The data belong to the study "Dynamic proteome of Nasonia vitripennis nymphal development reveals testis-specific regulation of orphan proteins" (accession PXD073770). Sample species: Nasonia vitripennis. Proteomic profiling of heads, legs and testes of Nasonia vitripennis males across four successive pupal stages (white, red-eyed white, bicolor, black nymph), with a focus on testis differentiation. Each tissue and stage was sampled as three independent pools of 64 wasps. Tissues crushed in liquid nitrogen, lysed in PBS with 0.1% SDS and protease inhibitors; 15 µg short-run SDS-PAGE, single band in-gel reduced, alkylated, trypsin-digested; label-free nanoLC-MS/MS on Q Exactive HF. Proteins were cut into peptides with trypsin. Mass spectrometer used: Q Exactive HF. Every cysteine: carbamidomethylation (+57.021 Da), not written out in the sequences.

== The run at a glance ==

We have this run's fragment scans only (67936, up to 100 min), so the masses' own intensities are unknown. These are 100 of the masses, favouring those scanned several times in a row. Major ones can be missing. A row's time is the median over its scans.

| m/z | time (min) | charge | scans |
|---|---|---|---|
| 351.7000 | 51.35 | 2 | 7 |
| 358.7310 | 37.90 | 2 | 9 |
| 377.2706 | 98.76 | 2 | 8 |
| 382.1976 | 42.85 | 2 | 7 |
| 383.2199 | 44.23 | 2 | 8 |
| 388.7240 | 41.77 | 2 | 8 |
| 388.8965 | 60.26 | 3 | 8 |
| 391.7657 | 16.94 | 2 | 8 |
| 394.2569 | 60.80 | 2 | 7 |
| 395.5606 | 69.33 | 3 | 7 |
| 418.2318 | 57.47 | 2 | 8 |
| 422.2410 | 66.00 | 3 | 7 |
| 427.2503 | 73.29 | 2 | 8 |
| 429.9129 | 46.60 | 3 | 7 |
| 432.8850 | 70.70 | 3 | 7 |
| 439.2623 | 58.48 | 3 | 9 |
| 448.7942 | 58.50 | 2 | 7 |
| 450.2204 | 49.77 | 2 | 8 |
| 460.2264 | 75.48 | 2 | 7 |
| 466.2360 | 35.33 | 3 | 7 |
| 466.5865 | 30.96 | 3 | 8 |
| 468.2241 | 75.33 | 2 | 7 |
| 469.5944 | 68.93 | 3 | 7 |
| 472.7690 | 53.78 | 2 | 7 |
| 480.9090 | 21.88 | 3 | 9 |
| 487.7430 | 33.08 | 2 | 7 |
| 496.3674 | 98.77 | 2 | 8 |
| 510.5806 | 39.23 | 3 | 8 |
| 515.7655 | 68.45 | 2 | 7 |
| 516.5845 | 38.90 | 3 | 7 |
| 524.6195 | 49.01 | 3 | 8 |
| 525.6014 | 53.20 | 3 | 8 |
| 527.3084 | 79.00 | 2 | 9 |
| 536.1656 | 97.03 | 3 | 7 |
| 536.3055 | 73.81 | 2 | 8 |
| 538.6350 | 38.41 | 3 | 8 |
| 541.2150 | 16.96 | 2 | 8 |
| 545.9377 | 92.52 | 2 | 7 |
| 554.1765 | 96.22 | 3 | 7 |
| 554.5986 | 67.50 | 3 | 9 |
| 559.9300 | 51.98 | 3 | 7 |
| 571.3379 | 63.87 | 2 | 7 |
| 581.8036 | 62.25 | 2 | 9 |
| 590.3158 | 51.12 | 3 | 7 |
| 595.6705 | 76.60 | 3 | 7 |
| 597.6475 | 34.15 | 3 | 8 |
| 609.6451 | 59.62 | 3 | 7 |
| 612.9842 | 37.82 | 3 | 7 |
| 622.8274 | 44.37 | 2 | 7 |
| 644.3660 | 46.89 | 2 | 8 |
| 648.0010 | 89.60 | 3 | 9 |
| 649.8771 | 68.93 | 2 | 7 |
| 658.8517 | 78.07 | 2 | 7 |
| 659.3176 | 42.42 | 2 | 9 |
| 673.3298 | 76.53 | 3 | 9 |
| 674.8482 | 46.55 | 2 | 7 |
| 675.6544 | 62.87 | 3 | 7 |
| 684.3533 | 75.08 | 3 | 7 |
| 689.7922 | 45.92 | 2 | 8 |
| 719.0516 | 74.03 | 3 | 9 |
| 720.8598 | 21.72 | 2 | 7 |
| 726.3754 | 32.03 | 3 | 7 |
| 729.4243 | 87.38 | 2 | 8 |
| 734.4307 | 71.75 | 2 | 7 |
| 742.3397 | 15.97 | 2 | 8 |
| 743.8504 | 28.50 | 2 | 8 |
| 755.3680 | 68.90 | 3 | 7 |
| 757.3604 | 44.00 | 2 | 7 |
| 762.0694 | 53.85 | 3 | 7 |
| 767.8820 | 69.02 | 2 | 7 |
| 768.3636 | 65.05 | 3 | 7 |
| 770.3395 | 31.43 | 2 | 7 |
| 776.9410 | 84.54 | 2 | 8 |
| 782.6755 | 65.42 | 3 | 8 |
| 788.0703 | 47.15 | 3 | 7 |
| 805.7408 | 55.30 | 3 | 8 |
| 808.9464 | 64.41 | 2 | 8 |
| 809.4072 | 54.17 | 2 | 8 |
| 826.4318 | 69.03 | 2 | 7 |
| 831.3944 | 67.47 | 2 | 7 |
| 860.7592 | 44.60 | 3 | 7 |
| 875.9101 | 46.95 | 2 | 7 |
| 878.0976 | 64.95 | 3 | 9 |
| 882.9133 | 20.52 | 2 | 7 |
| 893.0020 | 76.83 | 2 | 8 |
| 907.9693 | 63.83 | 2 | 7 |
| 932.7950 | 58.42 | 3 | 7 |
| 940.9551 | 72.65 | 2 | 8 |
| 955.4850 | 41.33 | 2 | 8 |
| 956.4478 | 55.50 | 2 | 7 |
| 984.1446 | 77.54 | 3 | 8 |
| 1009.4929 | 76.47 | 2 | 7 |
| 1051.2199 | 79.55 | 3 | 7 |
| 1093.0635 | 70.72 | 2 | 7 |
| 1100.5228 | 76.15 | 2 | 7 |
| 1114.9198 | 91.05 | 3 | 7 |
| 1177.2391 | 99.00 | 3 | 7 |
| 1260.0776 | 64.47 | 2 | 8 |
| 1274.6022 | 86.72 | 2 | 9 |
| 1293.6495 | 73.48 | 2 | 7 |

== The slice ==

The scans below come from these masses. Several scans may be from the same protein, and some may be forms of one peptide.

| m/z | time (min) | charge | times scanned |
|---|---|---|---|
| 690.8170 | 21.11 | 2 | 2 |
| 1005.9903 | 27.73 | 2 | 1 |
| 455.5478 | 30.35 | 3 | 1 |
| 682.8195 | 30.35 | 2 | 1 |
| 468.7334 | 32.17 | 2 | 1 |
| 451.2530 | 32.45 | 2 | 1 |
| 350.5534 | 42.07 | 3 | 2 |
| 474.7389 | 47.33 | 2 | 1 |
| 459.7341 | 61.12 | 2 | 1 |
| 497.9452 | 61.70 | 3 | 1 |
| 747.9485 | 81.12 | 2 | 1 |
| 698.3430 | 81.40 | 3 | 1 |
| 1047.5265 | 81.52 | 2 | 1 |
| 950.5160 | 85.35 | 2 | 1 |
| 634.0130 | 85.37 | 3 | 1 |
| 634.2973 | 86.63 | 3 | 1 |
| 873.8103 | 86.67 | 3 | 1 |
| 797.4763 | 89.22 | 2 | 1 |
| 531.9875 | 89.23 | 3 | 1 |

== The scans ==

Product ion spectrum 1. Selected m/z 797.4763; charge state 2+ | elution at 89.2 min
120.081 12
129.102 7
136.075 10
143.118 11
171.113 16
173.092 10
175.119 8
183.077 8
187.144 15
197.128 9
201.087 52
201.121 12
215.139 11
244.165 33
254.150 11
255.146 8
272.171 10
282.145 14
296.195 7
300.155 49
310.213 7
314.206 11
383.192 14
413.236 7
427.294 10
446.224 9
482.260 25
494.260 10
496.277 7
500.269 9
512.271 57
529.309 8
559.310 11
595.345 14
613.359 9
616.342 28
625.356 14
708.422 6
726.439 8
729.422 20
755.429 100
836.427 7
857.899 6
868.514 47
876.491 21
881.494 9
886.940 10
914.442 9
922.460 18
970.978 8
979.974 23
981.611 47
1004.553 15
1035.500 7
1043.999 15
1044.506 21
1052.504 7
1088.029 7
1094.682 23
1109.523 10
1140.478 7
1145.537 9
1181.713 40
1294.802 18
Rank 1: EAVLSLLIPVLSDPK
Assignment confidence: 0.99
Source protein: 26S proteasome non-ATPase regulatory subunit 2 (100121377, A0A7M7GEY0)
Annotation:
y1-H2O 129.102
internal AV-CO 143.118
internal AV 171.113
a2 173.092
b2-H2O 183.077
internal PV 197.128
b2 201.087
y2 244.165
b3-H2O 282.145
internal LSL-H2O 296.195
b3 300.155
internal IPV 310.213
internal LSL 314.206
b4 413.236
internal LSLL 427.294
y4 446.224
b5-H2O 482.260
b5 500.269
internal PVLSD 512.271
y5 559.310
b6-H2O 595.345
b6 613.359
b7-H2O 708.422
b7 726.439
y7 755.429
y8 868.514
y10 1094.682
y11 1181.713
y12 1294.802

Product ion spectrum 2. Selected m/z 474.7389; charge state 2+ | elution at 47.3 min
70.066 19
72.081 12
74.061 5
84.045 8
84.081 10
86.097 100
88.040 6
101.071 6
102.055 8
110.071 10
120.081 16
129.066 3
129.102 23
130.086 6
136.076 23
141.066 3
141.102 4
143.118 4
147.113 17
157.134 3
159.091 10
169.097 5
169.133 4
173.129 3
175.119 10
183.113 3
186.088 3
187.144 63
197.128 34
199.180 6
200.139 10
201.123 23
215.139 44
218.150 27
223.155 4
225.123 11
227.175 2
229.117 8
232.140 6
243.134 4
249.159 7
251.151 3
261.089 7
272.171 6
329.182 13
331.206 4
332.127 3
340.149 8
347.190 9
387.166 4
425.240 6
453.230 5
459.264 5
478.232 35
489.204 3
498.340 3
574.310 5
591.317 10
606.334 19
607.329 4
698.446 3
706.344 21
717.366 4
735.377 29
Rank 1: ELDIMEAK
Assignment confidence: 0.99
Source protein: 26S proteasome non-ATPase regulatory subunit 2 (100121377, A0A7M7GEY0)
Annotation:
imm. E-H2O 84.045
imm. K-NH3 84.081
imm. L/I 86.097
imm. D 88.040
a1 102.055
y1-H2O 129.102
y1-NH3 130.086
y1 147.113
y2-H2O 200.139
y2-NH3 201.123
a2 215.139
y2 218.150
b2-H2O 225.123
internal LD 229.117
b2 243.134
internal ME 261.089
y3-H2O 329.182
internal MEA 332.127
b3-H2O 340.149
y3 347.190
b4-H2O 453.230
y4 478.232
internal DIME 489.204
y5 591.317
y6 706.344
Apparently also in the isolation window: TLEFQVGR (2+, m/z 475.26): y1 175.119, y2 232.140, y3 331.206, y4 459.264, y5 606.334, y6 735.377

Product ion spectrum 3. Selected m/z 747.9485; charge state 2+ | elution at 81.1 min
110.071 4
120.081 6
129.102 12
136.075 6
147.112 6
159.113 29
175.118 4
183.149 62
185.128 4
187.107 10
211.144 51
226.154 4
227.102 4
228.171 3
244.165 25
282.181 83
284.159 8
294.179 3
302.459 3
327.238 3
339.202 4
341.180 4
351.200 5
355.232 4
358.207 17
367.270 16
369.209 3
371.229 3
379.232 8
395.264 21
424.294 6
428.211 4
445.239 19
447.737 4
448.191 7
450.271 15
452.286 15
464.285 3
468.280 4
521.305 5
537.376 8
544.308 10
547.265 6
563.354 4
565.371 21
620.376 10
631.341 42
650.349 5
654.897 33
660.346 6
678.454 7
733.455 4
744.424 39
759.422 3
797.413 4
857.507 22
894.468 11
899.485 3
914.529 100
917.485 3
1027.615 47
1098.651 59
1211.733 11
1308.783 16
Rank 1: SVPLALGLISVSNPK
Assignment confidence: 0.99
Source protein: 26S proteasome non-ATPase regulatory subunit 2 (100121377, A0A7M7GEY0)
Annotation:
y1-H2O 129.102
y1 147.112
a2 159.113
internal PL-CO 183.149
internal LA 185.128
b2 187.107
internal PL 211.144
y2-H2O 226.154
y2 244.165
internal PLA 282.181
b3 284.159
y3-NH3 341.180
internal LALG 355.232
y3 358.207
internal GLIS 371.229
b4-H2O 379.232
internal PLAL 395.264
y4-NH3 428.211
y4 445.239
b5-H2O 450.271
internal PLALG 452.286
b5 468.280
y5 544.308
b6-H2O 563.354
internal PLALGL 565.371
b7-H2O 620.376
y6 631.341
y13 2+ 654.897
b8-H2O 733.455
y7 744.424
y8 857.507
y9 914.529
y10 1027.615
y11 1098.651
y12 1211.733
y13 1308.783
Apparently also in the isolation window: YFHVIVTGPEDSPFEGGLFK (3+, m/z 747.04): y2 294.179, y4 464.285, y5 521.305, b4 547.265, y6 650.349, b5 660.346, b6 759.422, y7 797.413, y8 894.468, b8 917.485

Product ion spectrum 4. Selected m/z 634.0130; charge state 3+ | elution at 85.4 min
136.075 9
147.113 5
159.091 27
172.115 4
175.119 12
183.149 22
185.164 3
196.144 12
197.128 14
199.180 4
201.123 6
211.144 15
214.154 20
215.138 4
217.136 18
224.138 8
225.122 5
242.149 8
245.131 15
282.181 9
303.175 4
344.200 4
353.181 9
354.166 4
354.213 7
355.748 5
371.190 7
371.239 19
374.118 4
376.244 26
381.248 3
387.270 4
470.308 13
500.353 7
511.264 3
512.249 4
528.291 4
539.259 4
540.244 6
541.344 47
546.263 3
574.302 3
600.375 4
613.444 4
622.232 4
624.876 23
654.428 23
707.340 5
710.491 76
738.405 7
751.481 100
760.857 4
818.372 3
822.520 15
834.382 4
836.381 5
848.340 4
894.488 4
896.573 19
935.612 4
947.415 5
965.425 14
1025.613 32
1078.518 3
Rank 1: MLVTFDEELAPLAVPVR
Assignment confidence: 0.99
Source protein: 26S proteasome non-ATPase regulatory subunit 2 (100121377, A0A7M7GEY0)
Annotation:
y1 175.119
internal PL-CO 183.149
internal VP 197.128
internal VT 201.123
internal PL 211.144
a2 217.136
b2 245.131
internal LAP 282.181
b3 344.200
y3-NH3 354.213
y3 371.239
internal DEE 374.118
y7 2+ 376.244
internal PLAV 381.248
y4 470.308
y5 541.344
b5-H2O 574.302
y6 654.428
b6 707.340
y7 751.481
b7-H2O 818.372
y8 822.520
b7 836.381
b8-H2O 947.415
b8 965.425
b9 1078.518

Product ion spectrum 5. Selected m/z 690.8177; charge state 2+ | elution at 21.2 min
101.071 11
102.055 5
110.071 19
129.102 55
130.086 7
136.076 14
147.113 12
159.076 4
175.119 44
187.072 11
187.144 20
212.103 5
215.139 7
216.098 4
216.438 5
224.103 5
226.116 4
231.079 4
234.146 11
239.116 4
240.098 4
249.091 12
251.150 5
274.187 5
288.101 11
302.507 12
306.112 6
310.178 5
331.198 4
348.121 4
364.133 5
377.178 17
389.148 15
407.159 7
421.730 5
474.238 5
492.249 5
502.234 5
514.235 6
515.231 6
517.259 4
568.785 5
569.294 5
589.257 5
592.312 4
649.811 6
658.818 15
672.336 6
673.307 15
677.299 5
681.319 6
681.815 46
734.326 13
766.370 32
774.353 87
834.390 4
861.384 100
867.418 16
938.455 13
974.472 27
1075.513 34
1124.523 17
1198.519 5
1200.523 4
Rank 1: GTM[Oxidation]TLSPYHSDR
Assignment confidence: 0.99
Source protein: 26S proteasome non-ATPase regulatory subunit 2 (100121377, A0A7M7GEY0)
Annotation:
imm. H 110.071
imm. Y 136.076
b2 159.076
y1 175.119
internal TL-CO 187.144
internal TL 215.139
internal TM[Oxidation]-H2O 231.079
internal TM[Oxidation] 249.091
b3-H2O 288.101
b3 306.112
y3 377.178
b4-H2O 389.148
b4 407.159
b5-H2O 502.234
y4 514.235
precursor-CH4SO 2+ 658.818
y5 677.299
precursor-H2O 2+ 681.815
y6 774.353
y7 861.384
y8 974.472
y9 1075.513

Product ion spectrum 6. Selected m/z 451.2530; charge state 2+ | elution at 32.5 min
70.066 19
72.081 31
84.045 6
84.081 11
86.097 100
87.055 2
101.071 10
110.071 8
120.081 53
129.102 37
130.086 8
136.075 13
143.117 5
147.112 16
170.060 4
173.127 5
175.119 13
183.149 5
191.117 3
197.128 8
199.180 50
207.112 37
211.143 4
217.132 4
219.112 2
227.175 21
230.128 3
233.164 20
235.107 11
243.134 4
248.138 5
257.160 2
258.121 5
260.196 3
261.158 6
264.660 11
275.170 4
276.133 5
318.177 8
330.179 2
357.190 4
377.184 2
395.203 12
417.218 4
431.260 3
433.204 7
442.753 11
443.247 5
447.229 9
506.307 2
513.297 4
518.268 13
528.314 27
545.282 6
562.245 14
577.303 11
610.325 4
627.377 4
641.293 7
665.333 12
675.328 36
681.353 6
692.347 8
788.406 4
Rank 1: LLIEDGNK
Assignment confidence: 0.99
Source protein: 26S proteasome non-ATPase regulatory subunit 2 (100121377, A0A7M7GEY0)
Annotation:
imm. E-H2O 84.045
imm. K-NH3 84.081
imm. L/I 86.097
imm. N 87.055
y1-H2O 129.102
y1-NH3 130.086
y1 147.112
a2 199.180
b2 227.175
y2 261.158
y3 318.177
y4 433.204
y5 562.245
y6 675.328
y7 788.406

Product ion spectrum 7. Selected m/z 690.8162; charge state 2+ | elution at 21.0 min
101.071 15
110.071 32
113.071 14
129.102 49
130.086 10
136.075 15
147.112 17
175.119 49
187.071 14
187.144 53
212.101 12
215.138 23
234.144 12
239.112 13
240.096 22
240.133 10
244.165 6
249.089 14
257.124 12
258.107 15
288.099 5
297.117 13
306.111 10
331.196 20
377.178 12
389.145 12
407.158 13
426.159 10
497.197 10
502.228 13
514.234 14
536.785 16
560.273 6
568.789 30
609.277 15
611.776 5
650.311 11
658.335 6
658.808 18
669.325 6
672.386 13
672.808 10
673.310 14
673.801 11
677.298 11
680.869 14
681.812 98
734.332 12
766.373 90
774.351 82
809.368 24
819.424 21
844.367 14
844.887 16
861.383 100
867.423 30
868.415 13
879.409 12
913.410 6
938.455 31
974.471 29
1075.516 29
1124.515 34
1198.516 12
Same precursor as scan 5 and at about the same time. The peaks in common include that scan's y1, y3, y4, y5, y6, y7, y8 and y9.
Rank 1: GTM[Oxidation]TLSPYHSDR
Assignment confidence: 0.99
Source protein: 26S proteasome non-ATPase regulatory subunit 2 (100121377, A0A7M7GEY0)
Annotation:
imm. H 110.071
imm. Y 136.075
y1 175.119
b3-H2O 288.099
b3 306.111
y3 377.178
b4-H2O 389.145
b4 407.158
b5-H2O 502.228
y4 514.234
y10 2+ 611.776
y5 677.298
precursor-H2O 2+ 681.812
y6 774.351
y7-NH3 844.367
y7 861.383
y8 974.471
y9 1075.516

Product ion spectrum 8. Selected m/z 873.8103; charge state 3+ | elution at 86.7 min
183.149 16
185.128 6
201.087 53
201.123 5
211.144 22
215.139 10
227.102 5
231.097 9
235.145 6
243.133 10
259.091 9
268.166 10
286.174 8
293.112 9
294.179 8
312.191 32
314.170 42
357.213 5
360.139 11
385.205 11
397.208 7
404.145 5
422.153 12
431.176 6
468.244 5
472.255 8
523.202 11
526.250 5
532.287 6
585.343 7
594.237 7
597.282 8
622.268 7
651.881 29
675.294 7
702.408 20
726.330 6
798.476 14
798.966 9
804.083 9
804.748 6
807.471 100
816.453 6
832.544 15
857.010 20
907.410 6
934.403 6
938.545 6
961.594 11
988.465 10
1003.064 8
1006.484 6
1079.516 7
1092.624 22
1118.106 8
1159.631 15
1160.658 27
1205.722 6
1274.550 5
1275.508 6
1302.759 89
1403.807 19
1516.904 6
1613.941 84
Rank 1: AELATEEYVPLTPIMEGFVILRK
Assignment confidence: 0.99
Source protein: 26S proteasome non-ATPase regulatory subunit 2 (100121377, A0A7M7GEY0)
Annotation:
internal PL-CO 183.149
internal LA 185.128
b2 201.087
internal PL 211.144
internal LT 215.139
internal TE 231.097
internal EL 243.133
internal EE 259.091
a3 286.174
internal EY 293.112
internal PLT-H2O 294.179
internal PLT 312.191
b3 314.170
a4 357.213
internal TEE 360.139
b4 385.205
internal EEY-H2O 404.145
internal EEY 422.153
internal ATEE 431.176
b5-H2O 468.244
internal TEEY 523.202
b6-H2O 597.282
y11 2+ 651.881
y12 2+ 702.408
b7-H2O 726.330
y14-H2O 2+ 798.476
y14-NH3 2+ 798.966
y14 2+ 807.471
y7 832.544
y15 2+ 857.010
b8 907.410
y16 2+ 938.545
y8 961.594
b9-H2O 988.465
y17 2+ 1003.064
b9 1006.484
y9 1092.624
y19 2+ 1118.106
y10 1205.722
y11 1302.759
y12 1403.807
y13 1516.904
y14 1613.941

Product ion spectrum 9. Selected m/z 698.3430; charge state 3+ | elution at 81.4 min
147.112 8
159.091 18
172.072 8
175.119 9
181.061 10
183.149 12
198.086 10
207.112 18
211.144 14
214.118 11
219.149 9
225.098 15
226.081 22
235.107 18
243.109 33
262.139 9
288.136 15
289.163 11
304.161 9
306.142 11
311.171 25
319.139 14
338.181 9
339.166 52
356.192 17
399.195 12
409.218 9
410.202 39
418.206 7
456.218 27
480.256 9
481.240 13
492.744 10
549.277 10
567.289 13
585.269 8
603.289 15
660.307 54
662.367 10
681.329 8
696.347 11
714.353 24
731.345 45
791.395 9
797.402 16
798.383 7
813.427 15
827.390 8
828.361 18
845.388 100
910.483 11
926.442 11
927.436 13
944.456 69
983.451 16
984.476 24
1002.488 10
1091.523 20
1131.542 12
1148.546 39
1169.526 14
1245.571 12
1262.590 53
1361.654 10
Rank 1: QNLAASFVNGFVNAGFGHDK
Assignment confidence: 0.99
Source protein: 26S proteasome non-ATPase regulatory subunit 2 (100121377, A0A7M7GEY0)
Annotation:
y1 147.112
internal NG 172.072
internal SF-CO 207.112
internal VN 214.118
b2-H2O 225.098
b2-NH3 226.081
internal SF 235.107
b2 243.109
y2 262.139
internal ASF-H2O 288.136
internal ASF 306.142
internal NGF 319.139
b3-H2O 338.181
b3-NH3 339.166
b3 356.192
y3 399.195
b4-H2O 409.218
b4-NH3 410.202
internal FVNG 418.206
y4 456.218
b5-H2O 480.256
b5-NH3 481.240
b6-H2O 567.289
y5 603.289
y6 660.307
y13 2+ 681.329
b7-H2O 714.353
y7 731.345
y15 2+ 798.383
b8-H2O 813.427
y8-NH3 828.361
y8 845.388
y9-H2O 926.442
y9-NH3 927.436
y9 944.456
b10 1002.488
y10 1091.523
y11 1148.546
y12-NH3 1245.571
y12 1262.590
y13 1361.654

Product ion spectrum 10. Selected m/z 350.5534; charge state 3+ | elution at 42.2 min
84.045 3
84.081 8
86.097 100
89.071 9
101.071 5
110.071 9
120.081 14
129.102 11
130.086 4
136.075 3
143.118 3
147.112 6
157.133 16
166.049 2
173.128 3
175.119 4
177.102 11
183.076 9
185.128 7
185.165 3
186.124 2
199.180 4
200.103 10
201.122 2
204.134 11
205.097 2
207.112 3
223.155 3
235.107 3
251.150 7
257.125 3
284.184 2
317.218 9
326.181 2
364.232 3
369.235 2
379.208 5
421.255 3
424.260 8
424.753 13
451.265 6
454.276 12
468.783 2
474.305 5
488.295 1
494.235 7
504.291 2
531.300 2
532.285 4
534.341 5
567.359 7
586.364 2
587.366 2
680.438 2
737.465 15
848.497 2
Rank 1: IAQGLIHLGK
Assignment confidence: 0.99
Source protein: 26S proteasome non-ATPase regulatory subunit 2 (100121377, A0A7M7GEY0)
Annotation:
imm. Q-NH3 84.045
imm. K-NH3 84.081
imm. L/I 86.097
imm. Q 101.071
imm. H 110.071
y1-H2O 129.102
y1-NH3 130.086
y1 147.112
a2 157.133
b2 185.128
y2-H2O 186.124
internal AQ 200.103
y2 204.134
internal IH-CO 223.155
internal IH 251.150
internal AQG 257.125
y5 2+ 284.184
y3 317.218
internal LIH 364.232
y7 2+ 369.235
internal GLIH 421.255
y8-NH3 2+ 424.753
y4 454.276
y9 2+ 468.783
y5 567.359
y6 680.438
y7 737.465
y8-NH3 848.497

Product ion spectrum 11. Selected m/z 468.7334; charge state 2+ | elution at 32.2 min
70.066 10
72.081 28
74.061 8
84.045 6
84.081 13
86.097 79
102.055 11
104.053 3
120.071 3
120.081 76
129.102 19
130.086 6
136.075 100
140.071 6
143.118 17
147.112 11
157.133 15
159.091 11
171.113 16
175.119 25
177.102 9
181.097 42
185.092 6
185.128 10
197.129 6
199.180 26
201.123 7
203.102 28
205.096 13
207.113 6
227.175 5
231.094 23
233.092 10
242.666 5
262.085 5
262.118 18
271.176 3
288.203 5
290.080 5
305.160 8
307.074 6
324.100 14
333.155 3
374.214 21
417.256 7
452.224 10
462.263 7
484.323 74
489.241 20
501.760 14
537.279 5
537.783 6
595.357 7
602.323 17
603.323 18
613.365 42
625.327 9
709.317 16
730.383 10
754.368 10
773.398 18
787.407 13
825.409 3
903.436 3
Rank 1: YCEPVIR
Assignment confidence: 0.99
Source protein: 26S proteasome non-ATPase regulatory subunit 2 (100121377, A0A7M7GEY0)
Annotation:
imm. P 70.066
imm. V 72.081
imm. E-H2O 84.045
imm. L/I 86.097
imm. E 102.055
imm. Y 136.075
y1 175.119
y4 2+ 242.666
y2-NH3 271.176
y2 288.203
b2 324.100
y4 484.323
y5-H2O 595.357
y5 613.365
y6 773.398
Apparently also in the isolation window: FGGALDGAAR (2+, m/z 467.74): b2 205.096, b3 262.118, b4 333.155, y4 374.214, y5 489.241, y6 602.323, y8 730.383, y9 787.407

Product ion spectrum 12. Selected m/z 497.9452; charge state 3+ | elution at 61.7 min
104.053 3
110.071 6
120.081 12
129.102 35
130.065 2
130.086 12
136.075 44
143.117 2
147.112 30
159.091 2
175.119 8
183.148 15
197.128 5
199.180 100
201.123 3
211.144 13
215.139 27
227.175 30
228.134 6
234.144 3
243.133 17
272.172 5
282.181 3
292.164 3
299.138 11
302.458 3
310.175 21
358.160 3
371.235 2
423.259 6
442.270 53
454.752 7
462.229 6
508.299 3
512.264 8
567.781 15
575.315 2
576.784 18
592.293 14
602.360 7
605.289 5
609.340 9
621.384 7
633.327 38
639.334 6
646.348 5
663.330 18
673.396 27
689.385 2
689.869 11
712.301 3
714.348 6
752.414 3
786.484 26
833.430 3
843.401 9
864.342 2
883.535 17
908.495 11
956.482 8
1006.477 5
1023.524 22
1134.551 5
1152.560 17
Against scan 6, the neutral mass is about 590.32 Da heavier. Shared peaks include that scan's b2 and y1. Moved by the same mass: that scan's y3 to 908.495 (y7 here), y4 to 1023.524 (y8 here), y5 to 1152.560 (y9 here).
Rank 1: LLIEDGNKWLYK
Assignment confidence: 0.99
Source protein: 26S proteasome non-ATPase regulatory subunit 2 (100121377, A0A7M7GEY0)
Annotation:
y1-H2O 129.102
y1-NH3 130.086
imm. Y 136.075
y1 147.112
imm. W 159.091
a2 199.180
internal IE-CO 215.139
b2 227.175
internal IE 243.133
y2-H2O 292.164
y2 310.175
internal IED 358.160
y3 423.259
y7 2+ 454.752
y8 2+ 512.264
y9-H2O 2+ 567.781
y9 2+ 576.784
y4 609.340
y10 2+ 633.327
y11 2+ 689.869
y7 908.495
y8 1023.524
y9-H2O 1134.551
y9 1152.560
Apparently also in the isolation window: IPLANSLLR (2+, m/z 498.81): y1 175.119, b2 211.144, y5 602.360, y6 673.396, y7 786.484, y8 883.535

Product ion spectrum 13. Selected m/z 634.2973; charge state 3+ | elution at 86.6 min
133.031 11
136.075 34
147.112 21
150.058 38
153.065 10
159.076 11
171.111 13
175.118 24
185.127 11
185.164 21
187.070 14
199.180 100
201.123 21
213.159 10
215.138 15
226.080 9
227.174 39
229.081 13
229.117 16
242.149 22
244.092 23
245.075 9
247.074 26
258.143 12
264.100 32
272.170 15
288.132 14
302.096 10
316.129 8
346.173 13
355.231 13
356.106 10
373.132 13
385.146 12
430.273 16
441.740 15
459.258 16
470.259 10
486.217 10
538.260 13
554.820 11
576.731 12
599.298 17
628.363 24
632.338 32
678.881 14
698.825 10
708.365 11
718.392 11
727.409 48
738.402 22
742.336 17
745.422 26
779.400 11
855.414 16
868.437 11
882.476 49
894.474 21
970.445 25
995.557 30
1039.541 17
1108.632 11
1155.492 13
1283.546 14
Rank 1: LLQDEMEATLHDLQNM
Assignment confidence: 0.90
Source protein: Tropomyosin (A0A7M7HF26)
Annotation:
y1 150.058
a2 199.180
b2 227.174
y2-NH3 247.074
y2 264.100
b3 355.231
internal QDE 373.132
b4 470.259
internal LQDE 486.217
b5 599.298
b12 2+ 698.825

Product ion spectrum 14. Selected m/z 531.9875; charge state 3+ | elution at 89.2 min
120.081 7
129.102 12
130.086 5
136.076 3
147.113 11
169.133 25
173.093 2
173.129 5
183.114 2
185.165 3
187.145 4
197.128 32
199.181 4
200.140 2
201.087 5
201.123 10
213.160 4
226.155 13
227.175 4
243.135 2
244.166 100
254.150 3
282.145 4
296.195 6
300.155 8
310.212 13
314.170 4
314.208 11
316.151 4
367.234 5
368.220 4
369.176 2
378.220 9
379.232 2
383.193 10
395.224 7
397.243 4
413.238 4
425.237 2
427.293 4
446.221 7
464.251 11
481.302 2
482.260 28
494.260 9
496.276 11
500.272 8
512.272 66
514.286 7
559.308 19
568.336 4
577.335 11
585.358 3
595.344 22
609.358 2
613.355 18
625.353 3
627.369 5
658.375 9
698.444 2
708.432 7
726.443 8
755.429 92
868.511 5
Same neutral mass as scan 1, in a different charge state and at about the same time. Recurring here: scan 1's b5, b6, b7, y2, y4, y5, y7 and y8.
Rank 1: EAVLSLLIPVLSDPK
Assignment confidence: 0.99
Source protein: 26S proteasome non-ATPase regulatory subunit 2 (100121377, A0A7M7GEY0)
Annotation:
y1-H2O 129.102
y1-NH3 130.086
y1 147.113
internal PV-CO 169.133
a2 173.093
internal LS-CO 173.129
internal LS-H2O 183.114
internal VL-CO 185.165
internal PV 197.128
internal LL-CO 199.181
b2 201.087
internal LS 201.123
internal VL 213.160
y2-H2O 226.155
internal LL 227.175
y2 244.166
b3-H2O 282.145
internal LSL-H2O 296.195
b3 300.155
internal IPV 310.212
internal LSL 314.208
internal LSD 316.151
y7 2+ 378.220
internal PVLS 397.243
b4 413.238
internal LSLL 427.293
y4 446.221
b5-H2O 482.260
b5 500.272
internal PVLSD 512.272
y5 559.308
a6 585.358
b6-H2O 595.344
b6 613.355
y6 658.375
a7 698.444
b7-H2O 708.432
b7 726.443
y7 755.429
y8 868.511

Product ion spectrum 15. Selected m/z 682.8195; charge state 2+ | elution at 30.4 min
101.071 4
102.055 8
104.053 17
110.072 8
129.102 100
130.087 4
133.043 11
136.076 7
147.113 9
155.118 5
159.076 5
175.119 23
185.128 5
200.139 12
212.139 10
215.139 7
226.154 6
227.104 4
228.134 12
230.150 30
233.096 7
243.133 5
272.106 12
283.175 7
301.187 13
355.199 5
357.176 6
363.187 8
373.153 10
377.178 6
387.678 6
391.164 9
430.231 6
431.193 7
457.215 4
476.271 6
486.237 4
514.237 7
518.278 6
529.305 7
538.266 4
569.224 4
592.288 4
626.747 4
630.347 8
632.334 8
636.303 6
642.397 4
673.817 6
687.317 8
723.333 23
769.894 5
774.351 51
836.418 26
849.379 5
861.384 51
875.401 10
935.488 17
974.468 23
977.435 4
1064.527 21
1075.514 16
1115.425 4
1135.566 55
Against scan 7, this peptide measures about 15.99 Da lighter. Shared peaks include scan 7's y1, y3, y4, y6, y7, y8 and y9. Shifted by that mass: scan 7's b4 to 391.164.
Rank 1: GTMTLSPYHSDR
Assignment confidence: 0.99
Source protein: 26S proteasome non-ATPase regulatory subunit 2 (100121377, A0A7M7GEY0)
Annotation:
imm. M 104.053
imm. H 110.072
imm. Y 136.076
b2 159.076
y1 175.119
b3-H2O 272.106
b4-H2O 373.153
y3 377.178
y6 2+ 387.678
b4 391.164
y7 2+ 431.193
b5-H2O 486.237
y4 514.237
y9 2+ 538.266
precursor-H2O 2+ 673.817
y6 774.351
y7 861.384
y8 974.468
y9 1075.514
Apparently also in the isolation window: TKAEVISCLSEK (2+, m/z 682.86): y1 147.113, b2 230.150, b3 301.187, y3 363.187, b4 430.231, y4 476.271, y5 636.303, y6 723.333, y7 836.418, y8 935.488, y9 1064.527, y10 1135.566

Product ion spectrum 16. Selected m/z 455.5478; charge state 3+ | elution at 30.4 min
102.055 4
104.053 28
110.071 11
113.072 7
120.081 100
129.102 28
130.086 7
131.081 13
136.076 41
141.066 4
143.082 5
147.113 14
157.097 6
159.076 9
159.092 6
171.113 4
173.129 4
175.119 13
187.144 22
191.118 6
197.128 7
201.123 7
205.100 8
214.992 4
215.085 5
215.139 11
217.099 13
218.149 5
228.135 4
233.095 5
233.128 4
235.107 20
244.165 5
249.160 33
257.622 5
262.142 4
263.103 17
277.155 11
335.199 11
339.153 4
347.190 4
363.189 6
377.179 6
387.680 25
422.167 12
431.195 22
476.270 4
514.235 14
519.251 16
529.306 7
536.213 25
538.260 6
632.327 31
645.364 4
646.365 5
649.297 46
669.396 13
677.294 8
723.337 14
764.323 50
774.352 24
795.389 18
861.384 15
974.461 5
The same neutral mass as scan 15, in a different charge state and at about the same time. Recurring here: scan 15's y3, y4, y6, y6 2+, y7, y7 2+, y8 and y9 2+.
Rank 1: GTMTLSPYHSDR
Assignment confidence: 0.99
Source protein: 26S proteasome non-ATPase regulatory subunit 2 (100121377, A0A7M7GEY0)
Annotation:
imm. M 104.053
imm. H 110.071
a2 131.081
imm. Y 136.076
b2-H2O 141.066
b2 159.076
y1 175.119
y4 2+ 257.622
y5 2+ 339.153
y3 377.179
y6 2+ 387.680
y7 2+ 431.195
y4 514.235
y9 2+ 538.260
y5 677.294
y6 774.352
y7 861.384
y8 974.461

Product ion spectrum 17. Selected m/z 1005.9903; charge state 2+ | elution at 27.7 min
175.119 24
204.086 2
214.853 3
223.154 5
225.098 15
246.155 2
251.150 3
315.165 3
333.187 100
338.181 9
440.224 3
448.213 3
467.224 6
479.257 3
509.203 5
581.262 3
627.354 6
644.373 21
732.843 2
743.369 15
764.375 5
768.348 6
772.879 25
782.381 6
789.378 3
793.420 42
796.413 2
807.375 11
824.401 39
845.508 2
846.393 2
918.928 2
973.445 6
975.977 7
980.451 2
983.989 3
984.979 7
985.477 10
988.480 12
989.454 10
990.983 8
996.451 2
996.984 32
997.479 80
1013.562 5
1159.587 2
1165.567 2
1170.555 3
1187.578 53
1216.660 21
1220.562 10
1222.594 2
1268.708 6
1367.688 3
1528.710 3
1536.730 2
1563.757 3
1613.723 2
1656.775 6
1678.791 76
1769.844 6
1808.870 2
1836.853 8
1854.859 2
Rank 1: SHLENSRPPFGGGQVDSAR
Assignment confidence: 0.99
Source protein: 26S proteasome non-ATPase regulatory subunit 2 (100121377, A0A7M7GEY0)
Annotation:
y1 175.119
internal HL-CO 223.154
b2 225.098
y2 246.155
internal HL 251.150
y3 333.187
b3 338.181
y4 448.213
b4 467.224
b5 581.262
b14 2+ 732.843
y15-NH3 2+ 764.375
y15 2+ 772.879
b15 2+ 782.381
y8 789.378
b7-NH3 807.375
b7 824.401
y9 846.393
b18 2+ 918.928
precursor-H2O 2+ 996.984
precursor-NH3 2+ 997.479
b10 1165.567
y12-NH3 1170.555
y12 1187.578
b11 1222.594
b15 1563.757
y16-NH3 1656.775
b16 1678.791
y17-NH3 1769.844
a18 1808.870
b18 1836.853

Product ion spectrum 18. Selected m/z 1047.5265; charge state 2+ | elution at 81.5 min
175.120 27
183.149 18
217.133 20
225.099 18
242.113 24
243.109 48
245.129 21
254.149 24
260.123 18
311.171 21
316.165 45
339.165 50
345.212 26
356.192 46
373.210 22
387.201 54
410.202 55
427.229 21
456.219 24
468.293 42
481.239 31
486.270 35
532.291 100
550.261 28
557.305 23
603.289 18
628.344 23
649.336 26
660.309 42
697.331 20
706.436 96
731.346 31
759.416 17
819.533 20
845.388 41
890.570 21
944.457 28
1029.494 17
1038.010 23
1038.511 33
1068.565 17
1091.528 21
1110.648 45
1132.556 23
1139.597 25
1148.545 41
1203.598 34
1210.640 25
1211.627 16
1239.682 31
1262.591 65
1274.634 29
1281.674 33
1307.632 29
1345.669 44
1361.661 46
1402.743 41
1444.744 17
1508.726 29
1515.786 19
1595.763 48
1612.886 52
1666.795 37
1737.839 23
Rank 1: QNLAASFVNGFVNAGFGHDK selected as M+1
Assignment confidence: 0.90
Source protein: 26S proteasome non-ATPase regulatory subunit 2 (100121377, A0A7M7GEY0)
Annotation:
b2-H2O 225.099
b2 243.109
b3-NH3 339.165
b3 356.192
b4-NH3 410.202
b4 427.229
y4 456.219
b5-NH3 481.239
y5 603.289
y6 660.309
y7 731.346
y8 845.388
y9 944.457
precursor-H2O 2+ 1038.010
precursor-H2O 2+ 13C 1038.511
y10 1091.528
y11 1148.545
y12 1262.591
y13 1361.661
y14 1508.726
y15 1595.763
y16 1666.795
y17 1737.839

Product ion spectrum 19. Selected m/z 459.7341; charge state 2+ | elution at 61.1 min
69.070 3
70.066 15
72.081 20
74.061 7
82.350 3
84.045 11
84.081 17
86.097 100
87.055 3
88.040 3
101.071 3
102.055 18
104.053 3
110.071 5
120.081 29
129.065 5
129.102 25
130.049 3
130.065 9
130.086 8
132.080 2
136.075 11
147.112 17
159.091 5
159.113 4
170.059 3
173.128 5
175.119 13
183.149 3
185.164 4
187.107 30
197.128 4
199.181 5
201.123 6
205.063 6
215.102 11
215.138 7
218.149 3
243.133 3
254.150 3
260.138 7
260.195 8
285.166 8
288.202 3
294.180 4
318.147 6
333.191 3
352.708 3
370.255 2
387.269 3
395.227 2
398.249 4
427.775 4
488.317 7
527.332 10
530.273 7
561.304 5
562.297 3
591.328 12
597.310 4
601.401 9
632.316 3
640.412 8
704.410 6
Rank 1: none found

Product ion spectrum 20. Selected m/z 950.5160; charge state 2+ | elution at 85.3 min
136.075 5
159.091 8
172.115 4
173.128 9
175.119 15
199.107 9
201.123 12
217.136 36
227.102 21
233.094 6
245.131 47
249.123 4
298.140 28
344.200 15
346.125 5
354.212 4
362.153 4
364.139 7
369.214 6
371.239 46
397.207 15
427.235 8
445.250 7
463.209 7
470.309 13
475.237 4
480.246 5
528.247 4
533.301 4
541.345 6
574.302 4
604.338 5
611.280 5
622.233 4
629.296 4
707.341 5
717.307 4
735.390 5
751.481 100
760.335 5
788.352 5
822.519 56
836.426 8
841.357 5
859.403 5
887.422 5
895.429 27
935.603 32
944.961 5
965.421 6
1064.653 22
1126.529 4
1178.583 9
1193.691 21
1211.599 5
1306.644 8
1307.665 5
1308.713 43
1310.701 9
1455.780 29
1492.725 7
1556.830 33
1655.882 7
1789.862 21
Same neutral mass as scan 4, in a different charge state and at about the same time. The peaks in common include scan 4's b6, b8, y1, y3, y4, y5, y7 and y8.
Rank 1: MLVTFDEELAPLAVPVR
Assignment confidence: 0.99
Source protein: 26S proteasome non-ATPase regulatory subunit 2 (100121377, A0A7M7GEY0)
Annotation:
internal VT-CO 173.128
y1 175.119
internal VT 201.123
a2 217.136
b2 245.131
internal TF 249.123
b3 344.200
y3-NH3 354.212
y3 371.239
b4-H2O 427.235
b4 445.250
y4 470.309
y5 541.345
b5-H2O 574.302
b6 707.341
y7 751.481
y8 822.519
y9 935.603
b8 965.421
y10 1064.653
y11 1193.691
y12 1308.713
y13 1455.780
y14 1556.830

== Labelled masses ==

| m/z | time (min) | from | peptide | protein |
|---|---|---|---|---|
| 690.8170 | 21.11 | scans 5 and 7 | GTM[Oxidation]TLSPYHSDR | 26S proteasome non-ATPase regulatory subunit 2 (A0A7M7GEY0) |
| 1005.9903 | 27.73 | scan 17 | SHLENSRPPFGGGQVDSAR | 26S proteasome non-ATPase regulatory subunit 2 (A0A7M7GEY0) |
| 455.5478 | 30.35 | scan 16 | GTMTLSPYHSDR | 26S proteasome non-ATPase regulatory subunit 2 (A0A7M7GEY0) |
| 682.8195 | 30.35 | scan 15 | GTMTLSPYHSDR | 26S proteasome non-ATPase regulatory subunit 2 (A0A7M7GEY0) |
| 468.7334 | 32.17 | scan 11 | YCEPVIR | 26S proteasome non-ATPase regulatory subunit 2 (A0A7M7GEY0) |
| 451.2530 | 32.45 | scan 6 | LLIEDGNK | 26S proteasome non-ATPase regulatory subunit 2 (A0A7M7GEY0) |
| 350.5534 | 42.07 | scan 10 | IAQGLIHLGK | 26S proteasome non-ATPase regulatory subunit 2 (A0A7M7GEY0) |
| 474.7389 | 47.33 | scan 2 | ELDIMEAK | 26S proteasome non-ATPase regulatory subunit 2 (A0A7M7GEY0) |
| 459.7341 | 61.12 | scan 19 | no label | - |
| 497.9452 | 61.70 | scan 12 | LLIEDGNKWLYK | 26S proteasome non-ATPase regulatory subunit 2 (A0A7M7GEY0) |
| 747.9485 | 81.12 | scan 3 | SVPLALGLISVSNPK | 26S proteasome non-ATPase regulatory subunit 2 (A0A7M7GEY0) |
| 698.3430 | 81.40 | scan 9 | QNLAASFVNGFVNAGFGHDK | 26S proteasome non-ATPase regulatory subunit 2 (A0A7M7GEY0) |
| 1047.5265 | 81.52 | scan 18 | QNLAASFVNGFVNAGFGHDK selected as M+1 | 26S proteasome non-ATPase regulatory subunit 2 (A0A7M7GEY0) |
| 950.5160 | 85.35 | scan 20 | MLVTFDEELAPLAVPVR | 26S proteasome non-ATPase regulatory subunit 2 (A0A7M7GEY0) |
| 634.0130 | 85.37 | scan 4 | MLVTFDEELAPLAVPVR | 26S proteasome non-ATPase regulatory subunit 2 (A0A7M7GEY0) |
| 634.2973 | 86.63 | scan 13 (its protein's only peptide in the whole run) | LLQDEMEATLHDLQNM | Tropomyosin (A0A7M7HF26) (rests on one peptide) |
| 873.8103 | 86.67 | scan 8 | AELATEEYVPLTPIMEGFVILRK | 26S proteasome non-ATPase regulatory subunit 2 (A0A7M7GEY0) |
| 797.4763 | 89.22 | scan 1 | EAVLSLLIPVLSDPK | 26S proteasome non-ATPase regulatory subunit 2 (A0A7M7GEY0) |
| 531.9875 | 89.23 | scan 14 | EAVLSLLIPVLSDPK | 26S proteasome non-ATPase regulatory subunit 2 (A0A7M7GEY0) |

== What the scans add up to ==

- Scans 1, 2, 3, 4, 5, 6, 7, 8, 9, 10, 11, 12, 14, 15, 16, 17, 18 and 20: 12 peptides of 26S proteasome non-ATPase regulatory subunit 2 (100121377, A0A7M7GEY0). These scans cover residues 319-326, 334-384, 478-492, 667-673, 675-689, 750-771, 815-831 and 866-888 of its 893 residues.